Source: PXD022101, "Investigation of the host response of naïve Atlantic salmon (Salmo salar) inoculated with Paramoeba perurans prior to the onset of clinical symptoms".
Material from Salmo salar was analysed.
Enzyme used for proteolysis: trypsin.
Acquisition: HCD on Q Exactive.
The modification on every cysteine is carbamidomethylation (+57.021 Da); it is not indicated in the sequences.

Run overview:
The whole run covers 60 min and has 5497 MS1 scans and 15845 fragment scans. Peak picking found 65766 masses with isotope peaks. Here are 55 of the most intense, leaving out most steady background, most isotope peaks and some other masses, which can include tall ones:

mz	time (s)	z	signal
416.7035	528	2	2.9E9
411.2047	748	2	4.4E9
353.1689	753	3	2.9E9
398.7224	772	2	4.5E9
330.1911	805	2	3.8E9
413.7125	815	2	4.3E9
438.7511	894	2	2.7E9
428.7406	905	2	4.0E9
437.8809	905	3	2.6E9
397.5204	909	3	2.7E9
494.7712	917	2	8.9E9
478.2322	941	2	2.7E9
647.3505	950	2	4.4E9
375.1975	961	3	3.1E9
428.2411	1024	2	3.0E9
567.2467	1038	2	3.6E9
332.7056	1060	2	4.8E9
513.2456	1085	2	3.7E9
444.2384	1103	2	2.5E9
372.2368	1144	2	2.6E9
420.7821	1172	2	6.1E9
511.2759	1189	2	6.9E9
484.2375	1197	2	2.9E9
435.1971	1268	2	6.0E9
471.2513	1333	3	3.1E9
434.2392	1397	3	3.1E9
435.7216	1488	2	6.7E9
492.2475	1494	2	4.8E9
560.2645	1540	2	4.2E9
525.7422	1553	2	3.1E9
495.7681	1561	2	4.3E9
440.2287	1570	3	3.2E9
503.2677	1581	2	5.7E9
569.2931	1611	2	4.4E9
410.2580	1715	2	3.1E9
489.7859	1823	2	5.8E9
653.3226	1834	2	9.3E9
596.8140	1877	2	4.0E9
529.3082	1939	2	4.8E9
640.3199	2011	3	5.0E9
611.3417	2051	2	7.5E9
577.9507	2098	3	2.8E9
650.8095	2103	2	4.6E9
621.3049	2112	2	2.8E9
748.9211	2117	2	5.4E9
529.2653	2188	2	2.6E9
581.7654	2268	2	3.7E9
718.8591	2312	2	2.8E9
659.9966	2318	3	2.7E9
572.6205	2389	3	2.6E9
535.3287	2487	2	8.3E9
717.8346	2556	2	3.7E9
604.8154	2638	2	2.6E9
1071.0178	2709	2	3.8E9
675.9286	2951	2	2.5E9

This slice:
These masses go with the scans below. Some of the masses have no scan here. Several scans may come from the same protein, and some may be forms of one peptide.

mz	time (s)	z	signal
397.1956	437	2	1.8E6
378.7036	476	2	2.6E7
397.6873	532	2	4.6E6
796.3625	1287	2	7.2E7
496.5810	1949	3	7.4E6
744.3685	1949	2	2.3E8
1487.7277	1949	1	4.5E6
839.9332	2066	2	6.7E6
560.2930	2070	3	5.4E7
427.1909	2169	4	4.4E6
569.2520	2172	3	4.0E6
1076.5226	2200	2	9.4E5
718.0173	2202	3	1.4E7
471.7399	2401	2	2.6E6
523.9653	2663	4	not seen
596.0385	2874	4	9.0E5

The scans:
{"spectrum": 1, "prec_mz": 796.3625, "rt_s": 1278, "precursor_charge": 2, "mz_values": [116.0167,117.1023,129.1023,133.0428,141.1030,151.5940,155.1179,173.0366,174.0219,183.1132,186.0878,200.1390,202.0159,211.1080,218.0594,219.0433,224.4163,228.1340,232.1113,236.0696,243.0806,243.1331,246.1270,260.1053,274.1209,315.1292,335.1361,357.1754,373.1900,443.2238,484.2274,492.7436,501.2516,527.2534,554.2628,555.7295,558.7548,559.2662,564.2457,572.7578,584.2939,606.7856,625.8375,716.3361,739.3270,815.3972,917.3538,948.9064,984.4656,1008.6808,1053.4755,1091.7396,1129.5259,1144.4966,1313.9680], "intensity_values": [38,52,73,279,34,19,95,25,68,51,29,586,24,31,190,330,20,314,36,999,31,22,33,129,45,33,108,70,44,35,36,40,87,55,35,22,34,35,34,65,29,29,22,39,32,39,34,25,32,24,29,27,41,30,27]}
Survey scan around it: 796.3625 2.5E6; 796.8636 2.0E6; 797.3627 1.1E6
Peak labels:
236.07 → y2
200.14 → a2
228.13 → b2
133.04 → imm(C(cam))
218.06 → y2-H2O
260.11 → int(VC)
335.14 → y3
357.18 → b3
572.76 → b10^2
274.12 → int(CL)
373.19 → int(CLV)
492.74 → b9^2
484.23 → b9-NH3^2
232.11 → int(VC-CO)
443.22 → int(EGQK)
564.25 → b10-NH3^2
246.13 → int(CL-CO)
315.13 → int(EGQ)
984.47 → b9
211.11 → b2-NH3
1144.50 → b10
186.09 → int(GQ)
243.13 → int(IE)
Top candidate: NIEGQKENACLVCG, probability 90%
Source protein: Uncharacterized protein si:ch1073-126c3.2 (si:ch1073-126c3.2, A0A1S3SDM0)

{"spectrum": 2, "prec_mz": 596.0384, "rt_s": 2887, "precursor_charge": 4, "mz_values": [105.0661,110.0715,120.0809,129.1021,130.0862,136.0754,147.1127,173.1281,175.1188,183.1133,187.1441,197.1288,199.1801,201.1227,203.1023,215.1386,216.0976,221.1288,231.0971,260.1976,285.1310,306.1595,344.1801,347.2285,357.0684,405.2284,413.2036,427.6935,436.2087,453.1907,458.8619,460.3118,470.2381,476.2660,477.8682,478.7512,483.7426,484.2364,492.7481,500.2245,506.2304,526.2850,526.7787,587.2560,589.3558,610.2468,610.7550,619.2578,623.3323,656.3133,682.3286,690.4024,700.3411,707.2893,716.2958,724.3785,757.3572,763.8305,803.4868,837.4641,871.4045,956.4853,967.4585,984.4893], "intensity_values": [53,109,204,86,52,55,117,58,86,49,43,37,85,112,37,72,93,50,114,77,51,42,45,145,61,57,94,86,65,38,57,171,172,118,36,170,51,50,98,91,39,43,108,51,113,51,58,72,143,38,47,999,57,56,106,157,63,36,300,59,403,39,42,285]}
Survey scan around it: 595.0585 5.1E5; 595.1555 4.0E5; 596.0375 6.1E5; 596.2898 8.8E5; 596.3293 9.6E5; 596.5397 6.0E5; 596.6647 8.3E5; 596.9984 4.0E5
Peak labels:
120.08 → imm(F)
724.38 → y6
623.33 → y5
476.27 → y4
110.07 → imm(H)
716.30 → b13^2
175.12 → y1
837.46 → y7
405.23 → y3
707.29 → b13-H2O^2
306.16 → y2
763.83 → b14-H2O^2
Top candidate: EVSCSIPPTIDHGIITFAVMR and a calcium ion in place of two protons (+37.947 Da), position not fixed by the fragments, probability 40%
Source protein: Beta-2-glycoprotein 1 (LOC106585643, A0A1S3PIP9), if the peptide is right

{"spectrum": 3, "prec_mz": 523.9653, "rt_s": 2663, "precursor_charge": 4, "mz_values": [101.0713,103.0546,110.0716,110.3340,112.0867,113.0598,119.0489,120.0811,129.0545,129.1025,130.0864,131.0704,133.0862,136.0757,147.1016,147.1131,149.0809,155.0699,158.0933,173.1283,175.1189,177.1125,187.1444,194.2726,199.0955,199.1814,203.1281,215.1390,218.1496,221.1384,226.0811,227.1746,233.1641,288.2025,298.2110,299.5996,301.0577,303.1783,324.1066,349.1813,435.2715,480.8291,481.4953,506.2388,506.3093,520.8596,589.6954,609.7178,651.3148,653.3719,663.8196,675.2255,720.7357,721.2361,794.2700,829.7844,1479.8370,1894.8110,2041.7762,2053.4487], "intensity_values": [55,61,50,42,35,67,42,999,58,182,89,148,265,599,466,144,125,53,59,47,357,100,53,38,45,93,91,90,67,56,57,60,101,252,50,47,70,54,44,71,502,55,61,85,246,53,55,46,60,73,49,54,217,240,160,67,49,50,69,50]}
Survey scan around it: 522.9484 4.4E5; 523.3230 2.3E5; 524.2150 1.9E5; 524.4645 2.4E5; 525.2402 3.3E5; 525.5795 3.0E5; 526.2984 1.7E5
Peak labels:
120.08 → imm(F)
136.08 → imm(Y)
435.27 → y3
175.12 → y1
288.20 → y2
506.31 → y4
721.24 → b11^2 13C
720.74 → b11^2
794.27 → b12^2
653.37 → y5
829.78 → b13^2
158.09 → y1-NH3
589.70 → b9^2
324.11 → b2
112.09 → imm(R-NH3)
Top candidate: YCKPMCNEGFDFAFLR, carrying a calcium ion in place of two protons (+37.947 Da) at an undetermined site, probability 40%
Source protein: Uncharacterized protein si:ch1073-126c3.2 (si:ch1073-126c3.2, A0A1S3SDM0), if the peptide is right

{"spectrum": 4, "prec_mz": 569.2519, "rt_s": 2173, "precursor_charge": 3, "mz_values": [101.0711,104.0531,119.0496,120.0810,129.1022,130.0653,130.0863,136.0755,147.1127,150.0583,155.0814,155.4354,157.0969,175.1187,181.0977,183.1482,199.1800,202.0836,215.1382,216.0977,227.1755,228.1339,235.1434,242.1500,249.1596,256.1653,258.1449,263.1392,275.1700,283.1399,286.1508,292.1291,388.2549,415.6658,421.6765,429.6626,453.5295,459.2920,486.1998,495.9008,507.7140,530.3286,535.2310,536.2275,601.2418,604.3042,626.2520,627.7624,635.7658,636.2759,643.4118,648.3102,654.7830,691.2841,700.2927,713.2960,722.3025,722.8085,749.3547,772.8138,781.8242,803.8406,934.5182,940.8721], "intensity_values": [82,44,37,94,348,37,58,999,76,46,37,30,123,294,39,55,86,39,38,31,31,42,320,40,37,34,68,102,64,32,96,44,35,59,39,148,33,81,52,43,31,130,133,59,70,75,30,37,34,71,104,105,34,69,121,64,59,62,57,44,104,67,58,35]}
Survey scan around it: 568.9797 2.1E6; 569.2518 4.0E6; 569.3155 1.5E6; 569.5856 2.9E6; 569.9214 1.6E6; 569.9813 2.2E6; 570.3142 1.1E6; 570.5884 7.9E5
Peak labels:
136.08 → imm(Y)
235.14 → a2
175.12 → y1
535.23 → y4
648.31 → y5
263.14 → b2
286.15 → y2-H2O
601.24 → y10^2
803.84 → y13^2
713.30 → y12-H2O^2
722.81 → y12^2 13C
722.30 → y12^2
536.23 → y13^3
749.35 → y6
215.14 → int(TL)
Top candidate: VYEIGEEVTLACER plus a calcium ion in place of two protons (+37.947 Da), site not determined, probability 90%
Source protein: Beta-2-glycoprotein 1 (LOC106585643, A0A1S3PIP9)

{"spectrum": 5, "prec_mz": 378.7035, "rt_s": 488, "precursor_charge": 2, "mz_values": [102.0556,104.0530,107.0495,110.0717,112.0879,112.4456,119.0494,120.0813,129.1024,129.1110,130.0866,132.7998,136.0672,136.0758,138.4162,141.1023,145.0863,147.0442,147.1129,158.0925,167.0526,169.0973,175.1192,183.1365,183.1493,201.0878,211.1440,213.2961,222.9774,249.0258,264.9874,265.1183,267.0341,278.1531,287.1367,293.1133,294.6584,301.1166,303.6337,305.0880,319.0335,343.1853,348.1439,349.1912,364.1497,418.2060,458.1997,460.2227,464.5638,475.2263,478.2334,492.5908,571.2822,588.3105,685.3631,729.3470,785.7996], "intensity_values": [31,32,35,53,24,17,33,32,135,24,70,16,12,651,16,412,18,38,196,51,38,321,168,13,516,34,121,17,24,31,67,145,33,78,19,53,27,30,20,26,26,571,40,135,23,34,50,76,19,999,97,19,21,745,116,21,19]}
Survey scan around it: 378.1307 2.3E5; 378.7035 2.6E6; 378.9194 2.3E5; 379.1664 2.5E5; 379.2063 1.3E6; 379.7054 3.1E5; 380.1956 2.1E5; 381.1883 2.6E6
Peak labels:
475.23 → y4
588.31 → y5
343.19 → y6^2
183.15 → int(PI-CO)
141.10 → a2
169.10 → b2
175.12 → y1
211.14 → int(PI)
685.36 → y6
158.09 → y1-NH3
458.20 → y4-NH3
418.21 → y3
102.06 → imm(E)
301.12 → int(GNE)
294.66 → y5^2
112.09 → imm(R-NH3)
571.28 → y5-NH3
287.14 → y2-NH3
Top candidate: APIGNER, probability 95%
Source protein: Beta-2-glycoprotein 1 (LOC106585643, A0A1S3PIP9)

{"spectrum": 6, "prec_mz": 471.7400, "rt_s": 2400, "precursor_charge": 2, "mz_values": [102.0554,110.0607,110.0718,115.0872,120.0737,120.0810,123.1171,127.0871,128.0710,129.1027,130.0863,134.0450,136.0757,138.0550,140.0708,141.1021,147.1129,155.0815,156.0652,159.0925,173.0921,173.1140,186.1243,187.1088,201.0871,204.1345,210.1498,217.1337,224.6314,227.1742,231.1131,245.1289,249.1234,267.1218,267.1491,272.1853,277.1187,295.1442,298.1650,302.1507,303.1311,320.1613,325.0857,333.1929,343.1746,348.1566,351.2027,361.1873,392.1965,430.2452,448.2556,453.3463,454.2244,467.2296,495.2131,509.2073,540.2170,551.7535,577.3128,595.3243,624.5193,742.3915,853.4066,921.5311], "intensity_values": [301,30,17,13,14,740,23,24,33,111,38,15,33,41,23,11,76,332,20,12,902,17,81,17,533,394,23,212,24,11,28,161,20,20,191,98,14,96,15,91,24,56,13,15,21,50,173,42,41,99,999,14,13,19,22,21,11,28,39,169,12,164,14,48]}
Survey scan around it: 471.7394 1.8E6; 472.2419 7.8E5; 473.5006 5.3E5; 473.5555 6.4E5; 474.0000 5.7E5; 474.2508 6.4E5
Peak labels:
448.26 → y4
173.09 → a2
120.08 → imm(F)
201.09 → b2
204.13 → y2
102.06 → imm(E)
217.13 → int(FP-CO)
267.15 → int(FF-CO)
351.20 → y3
595.32 → y5
742.39 → y6
245.13 → int(FP)
129.10 → y1-H2O
430.25 → y4-H2O
295.14 → int(FF)
302.15 → int(PFG)
186.12 → y2-H2O
147.11 → y1
320.16 → a3
348.16 → b3
392.20 → int(FFP)
130.09 → y1-NH3
224.63 → y4^2
249.12 → int(EF-CO)
187.11 → y2-NH3
333.19 → y3-H2O
298.17 → y5^2
277.12 → int(EF)
Top candidate: AEFFPFGK, probability 99%
Source protein: Nidogen-1 isoform X1 (nid1a, A0ABM3DHB9)

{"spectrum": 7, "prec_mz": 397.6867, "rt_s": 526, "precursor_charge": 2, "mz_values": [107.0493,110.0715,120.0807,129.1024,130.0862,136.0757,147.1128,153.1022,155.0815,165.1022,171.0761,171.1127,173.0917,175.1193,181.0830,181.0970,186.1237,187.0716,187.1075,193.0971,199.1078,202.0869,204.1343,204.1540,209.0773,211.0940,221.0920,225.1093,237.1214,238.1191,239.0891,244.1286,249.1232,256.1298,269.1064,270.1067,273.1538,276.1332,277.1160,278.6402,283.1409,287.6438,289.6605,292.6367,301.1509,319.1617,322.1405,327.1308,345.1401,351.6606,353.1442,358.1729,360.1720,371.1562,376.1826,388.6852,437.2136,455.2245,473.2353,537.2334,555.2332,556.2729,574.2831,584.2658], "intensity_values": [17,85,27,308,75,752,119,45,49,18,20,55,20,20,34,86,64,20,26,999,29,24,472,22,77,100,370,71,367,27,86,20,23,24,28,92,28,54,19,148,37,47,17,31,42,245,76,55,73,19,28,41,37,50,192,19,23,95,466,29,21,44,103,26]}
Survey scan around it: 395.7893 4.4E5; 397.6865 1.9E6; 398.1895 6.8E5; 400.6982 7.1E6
Peak labels:
193.10 → a2
136.08 → imm(Y)
204.13 → y2
473.24 → y5
221.09 → b2
237.12 → y5^2
129.10 → y1-H2O
319.16 → y3
376.18 → y4
278.64 → y6-H2O^2
147.11 → y1
574.28 → y6
270.11 → int(PGN[Deamidated])
181.10 → int(TP-H2O)
322.14 → b3
130.09 → y1-NH3
186.12 → y2-H2O
327.13 → int(PGN[Deamidated]G)
171.11 → int(TP-CO)
371.16 → int(TPGN[Deamidated])
155.08 → int(PG)
287.64 → y6^2
556.27 → y6-H2O
301.15 → y3-H2O
358.17 → y4-H2O
360.17 → y7-H2O^2
199.11 → int(TP)
238.12 → int(TPG-H2O)
187.11 → y2-NH3
256.13 → int(TPG)
388.69 → precursor-H2O^2
Top candidate: GYTPGN[Deamidated]GK, probability 99%
Source protein: Beta-2-glycoprotein 1 (LOC106585643, A0A1S3PIP9)

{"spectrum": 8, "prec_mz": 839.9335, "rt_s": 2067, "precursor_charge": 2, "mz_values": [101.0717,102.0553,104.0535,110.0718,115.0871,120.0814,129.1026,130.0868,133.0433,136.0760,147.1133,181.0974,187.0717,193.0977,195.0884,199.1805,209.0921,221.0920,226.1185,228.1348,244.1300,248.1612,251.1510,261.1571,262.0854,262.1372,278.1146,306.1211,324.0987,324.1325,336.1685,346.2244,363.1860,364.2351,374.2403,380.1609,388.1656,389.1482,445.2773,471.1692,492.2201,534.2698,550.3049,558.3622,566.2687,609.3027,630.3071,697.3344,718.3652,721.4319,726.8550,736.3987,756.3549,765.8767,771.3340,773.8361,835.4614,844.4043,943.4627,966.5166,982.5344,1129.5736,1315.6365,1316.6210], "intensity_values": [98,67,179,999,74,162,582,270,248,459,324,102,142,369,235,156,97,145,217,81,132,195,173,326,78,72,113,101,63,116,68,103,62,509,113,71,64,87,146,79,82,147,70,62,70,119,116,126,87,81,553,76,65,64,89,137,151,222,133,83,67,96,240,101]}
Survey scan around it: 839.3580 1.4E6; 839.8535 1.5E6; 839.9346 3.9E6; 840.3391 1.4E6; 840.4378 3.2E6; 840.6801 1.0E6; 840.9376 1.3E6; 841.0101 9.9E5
Peak labels:
110.07 → imm(H)
129.10 → y1-H2O
726.86 → y12^2
364.24 → b3
136.08 → imm(Y)
261.16 → y2
147.11 → y1
130.09 → y1-NH3
133.04 → imm(C(cam))
1315.64 → y11
195.09 → int(HG)
844.40 → y6
251.15 → int(LH)
120.08 → imm(F)
199.18 → a2
835.46 → b8
534.27 → y4
187.07 → int(GE)
943.46 → y7
244.13 → y2-NH3
697.33 → y5
324.13 → int(HGE)
374.24 → y3
346.22 → b3-H2O
306.12 → int(HGE-H2O)
1129.57 → y9
228.13 → int(LN)
471.17 → int(FYC)
736.40 → b7
550.30 → b5
982.53 → b9
102.06 → imm(E)
388.17 → int(CLN)
Top candidate: ILHGESVVFYCLNK, probability 99%
Source protein: a variant or close relative of Beta-2-glycoprotein 1 (LOC106585643, A0A1S3PIP9)

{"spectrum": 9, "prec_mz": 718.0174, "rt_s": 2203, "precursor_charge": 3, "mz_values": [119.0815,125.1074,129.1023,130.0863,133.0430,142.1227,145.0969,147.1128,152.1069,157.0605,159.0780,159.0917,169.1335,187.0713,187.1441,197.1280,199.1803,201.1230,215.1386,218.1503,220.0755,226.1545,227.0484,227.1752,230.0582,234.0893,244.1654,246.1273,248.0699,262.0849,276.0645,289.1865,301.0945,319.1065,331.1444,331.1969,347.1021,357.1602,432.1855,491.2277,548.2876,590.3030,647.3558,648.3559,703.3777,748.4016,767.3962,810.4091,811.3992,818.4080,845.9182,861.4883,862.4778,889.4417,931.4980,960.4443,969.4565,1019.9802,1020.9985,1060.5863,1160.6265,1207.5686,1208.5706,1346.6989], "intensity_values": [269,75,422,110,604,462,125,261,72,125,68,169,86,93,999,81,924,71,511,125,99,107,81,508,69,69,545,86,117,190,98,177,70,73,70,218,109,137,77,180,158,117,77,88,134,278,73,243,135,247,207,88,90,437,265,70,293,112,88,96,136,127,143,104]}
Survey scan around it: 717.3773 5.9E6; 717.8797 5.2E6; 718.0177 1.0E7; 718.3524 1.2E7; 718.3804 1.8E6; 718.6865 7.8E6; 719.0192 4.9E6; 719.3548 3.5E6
Peak labels:
187.14 → a2
133.04 → imm(C(cam))
244.17 → y2
215.14 → b2
889.44 → y16^2
129.10 → y1-H2O
969.46 → y17^2
931.50 → y8
147.11 → y1
818.41 → y7
810.41 → y14^2
331.20 → y3
845.92 → y15^2
262.08 → int(TC)
491.23 → y4
159.09 → imm(W)
357.16 → b3-H2O
1160.63 → y10
703.38 → y6
248.07 → int(CS)
590.30 → y5
1019.98 → y18^2
130.09 → y1-NH3
226.15 → y2-H2O
1346.70 → y11
220.08 → int(CS-CO)
187.07 → int(GE)
197.13 → b2-H2O
319.11 → int(CSA)
960.44 → y17-H2O^2
301.09 → int(CSA-H2O)
230.06 → int(CS-H2O)
234.09 → int(TC-CO)
159.08 → int(SA)
Top candidate: ITCSASGEWTKLDLVCSPK, probability 99%
Source protein: Beta-2-glycoprotein 1 (LOC106585643, A0A1S3PIP9)
Another precursor seems to contribute: LLADCITVCVAAK (2+, m/z 717.38): y2 218.15, b2 227.18, y3 289.19, y5 548.29, y6 647.36, y7 748.40, y8 861.49

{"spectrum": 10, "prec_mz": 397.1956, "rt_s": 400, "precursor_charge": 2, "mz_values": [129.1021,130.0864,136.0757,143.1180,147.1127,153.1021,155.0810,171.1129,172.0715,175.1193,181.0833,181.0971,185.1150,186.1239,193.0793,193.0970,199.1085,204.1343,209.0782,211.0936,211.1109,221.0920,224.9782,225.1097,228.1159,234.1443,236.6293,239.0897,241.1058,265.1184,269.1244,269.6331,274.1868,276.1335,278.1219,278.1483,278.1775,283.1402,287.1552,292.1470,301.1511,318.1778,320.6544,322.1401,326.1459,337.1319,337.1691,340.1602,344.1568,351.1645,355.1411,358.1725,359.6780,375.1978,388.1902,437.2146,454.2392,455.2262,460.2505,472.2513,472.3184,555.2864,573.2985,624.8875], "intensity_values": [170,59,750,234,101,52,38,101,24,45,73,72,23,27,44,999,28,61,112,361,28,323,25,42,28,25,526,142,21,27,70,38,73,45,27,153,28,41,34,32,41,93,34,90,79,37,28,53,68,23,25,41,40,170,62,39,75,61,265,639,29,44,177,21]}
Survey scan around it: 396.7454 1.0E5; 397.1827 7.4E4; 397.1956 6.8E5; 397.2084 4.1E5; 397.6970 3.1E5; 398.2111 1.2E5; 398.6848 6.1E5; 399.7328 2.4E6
Relative to scan 7, the neutral mass is about 0.98 Da lighter. Recurring here: that scan's b2, b3, y1 and y2. Shifted by that mass, divided by the ion's charge: scan 7's y3 to 318.18, y4 to 375.20, y5 to 472.25, y5^2 to 236.63, y6 to 573.30.
Peak labels:
193.10 → a2
136.08 → imm(Y)
472.25 → y5
236.63 → y5^2
221.09 → b2
573.30 → y6
129.10 → y1-H2O
375.20 → y4
278.15 → y6-H2O^2
171.11 → int(TP-CO)
147.11 → y1
318.18 → y3
322.14 → b3
326.15 → int(PGNG)
181.10 → int(TP-H2O)
269.12 → int(PGN)
388.19 → precursor-H2O^2
204.13 → y2
455.23 → y5-NH3
130.09 → y1-NH3
555.29 → y6-H2O
358.17 → y4-NH3
301.15 → y3-NH3
359.68 → y7-H2O^2
155.08 → int(PG)
287.16 → y6^2
228.12 → y5-NH3^2
199.11 → int(TP)
265.12 → int(YT)
186.12 → y2-H2O
172.07 → int(GN)
Top candidate: GYTPGNGK, probability 99%
Source protein: Beta-2-glycoprotein 1 (LOC106585643, A0A1S3PIP9)

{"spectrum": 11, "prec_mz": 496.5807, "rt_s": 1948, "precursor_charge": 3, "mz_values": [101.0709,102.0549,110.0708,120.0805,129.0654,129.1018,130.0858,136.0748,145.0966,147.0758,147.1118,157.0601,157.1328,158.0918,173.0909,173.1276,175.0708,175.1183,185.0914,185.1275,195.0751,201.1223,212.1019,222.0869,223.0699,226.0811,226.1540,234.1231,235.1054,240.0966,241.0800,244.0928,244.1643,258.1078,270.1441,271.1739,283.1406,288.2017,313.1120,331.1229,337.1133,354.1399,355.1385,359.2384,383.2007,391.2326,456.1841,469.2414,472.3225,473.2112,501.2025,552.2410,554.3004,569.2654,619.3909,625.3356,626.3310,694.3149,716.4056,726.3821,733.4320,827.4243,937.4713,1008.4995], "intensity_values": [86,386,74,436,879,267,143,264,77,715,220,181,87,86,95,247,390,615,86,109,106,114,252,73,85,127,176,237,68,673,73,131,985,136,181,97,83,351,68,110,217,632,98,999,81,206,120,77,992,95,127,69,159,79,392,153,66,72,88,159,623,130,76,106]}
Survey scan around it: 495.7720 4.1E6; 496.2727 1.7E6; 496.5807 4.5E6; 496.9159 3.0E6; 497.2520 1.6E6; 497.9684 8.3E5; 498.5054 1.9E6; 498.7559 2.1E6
Peak labels:
244.16 → y2
147.08 → a2
120.08 → imm(F)
175.07 → b2
129.10 → y1-H2O
136.07 → imm(Y)
147.11 → y1
391.23 → y3
157.06 → b2-H2O
226.15 → y2-H2O
554.30 → y4
726.38 → y6
625.34 → y5
130.09 → y1-NH3
244.09 → b3-H2O
827.42 → y7
331.12 → b4-H2O
1008.50 → y10-H2O
469.24 → y9-H2O^2
937.47 → y9-H2O
Top candidate: SSSSIAGATTAYFPK, probability 90%
Source protein: Uncharacterized protein si:ch1073-126c3.2 (si:ch1073-126c3.2, A0A1S3SDM0)
Another precursor seems to contribute: EQNFLALR (2+, m/z 495.77): y1 175.12, b2 258.11, y2 288.20, y3 359.24, y4 472.32, y5 619.39, y6 733.43

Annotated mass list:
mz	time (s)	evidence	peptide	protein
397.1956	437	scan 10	GYTPGNGK	Beta-2-glycoprotein 1 (A0A1S3PIP9)
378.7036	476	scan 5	APIGNER	Beta-2-glycoprotein 1 (A0A1S3PIP9)
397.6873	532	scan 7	GYTPGN[Deamidated]GK	Beta-2-glycoprotein 1 (A0A1S3PIP9)
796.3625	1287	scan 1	NIEGQKENACLVCG	Uncharacterized protein si:ch1073-126c3.2 (A0A1S3SDM0)
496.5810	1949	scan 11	SSSSIAGATTAYFPK	Uncharacterized protein si:ch1073-126c3.2 (A0A1S3SDM0)
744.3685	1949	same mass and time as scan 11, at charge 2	SSSSIAGATTAYFPK	Uncharacterized protein si:ch1073-126c3.2 (A0A1S3SDM0)
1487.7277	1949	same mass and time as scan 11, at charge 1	SSSSIAGATTAYFPK	Uncharacterized protein si:ch1073-126c3.2 (A0A1S3SDM0)
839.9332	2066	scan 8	ILHGESVVFYCLNK	a variant or close relative of Beta-2-glycoprotein 1 (A0A1S3PIP9)
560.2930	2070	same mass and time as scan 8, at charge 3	ILHGESVVFYCLNK	a variant or close relative of Beta-2-glycoprotein 1 (A0A1S3PIP9)
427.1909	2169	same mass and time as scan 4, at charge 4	VYEIGEEVTLACER + a calcium ion in place of two protons (+37.947 Da) (site open)	Beta-2-glycoprotein 1 (A0A1S3PIP9)
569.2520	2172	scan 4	VYEIGEEVTLACER with a calcium ion in place of two protons (+37.947 Da); the site is not settled	Beta-2-glycoprotein 1 (A0A1S3PIP9)
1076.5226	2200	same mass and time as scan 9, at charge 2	ITCSASGEWTKLDLVCSPK	Beta-2-glycoprotein 1 (A0A1S3PIP9)
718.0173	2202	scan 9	ITCSASGEWTKLDLVCSPK	Beta-2-glycoprotein 1 (A0A1S3PIP9)
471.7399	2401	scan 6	AEFFPFGK	nid1a
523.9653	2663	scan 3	YCKPMCNEGFDFAFLR plus a calcium ion in place of two protons (+37.947 Da), site not determined (only a guess)	Uncharacterized protein si:ch1073-126c3.2 (A0A1S3SDM0), if the peptide is right
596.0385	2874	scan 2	EVSCSIPPTIDHGIITFAVMR + a calcium ion in place of two protons (+37.947 Da) (site open) (only a guess)	Beta-2-glycoprotein 1 (A0A1S3PIP9), if the peptide is right

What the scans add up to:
- Scans 1 and 11: 2 peptides of Uncharacterized protein si:ch1073-126c3.2 (si:ch1073-126c3.2, A0A1S3SDM0). These scans cover residues 166-180 and 207-220 of its 220 residues. Scan 3 may belong here too.
- Scans 4, 5, 7, 8, 9 and 10: 5 peptides of Beta-2-glycoprotein 1 (LOC106585643, A0A1S3PIP9) or of its close relatives. Scan 2 may belong here too.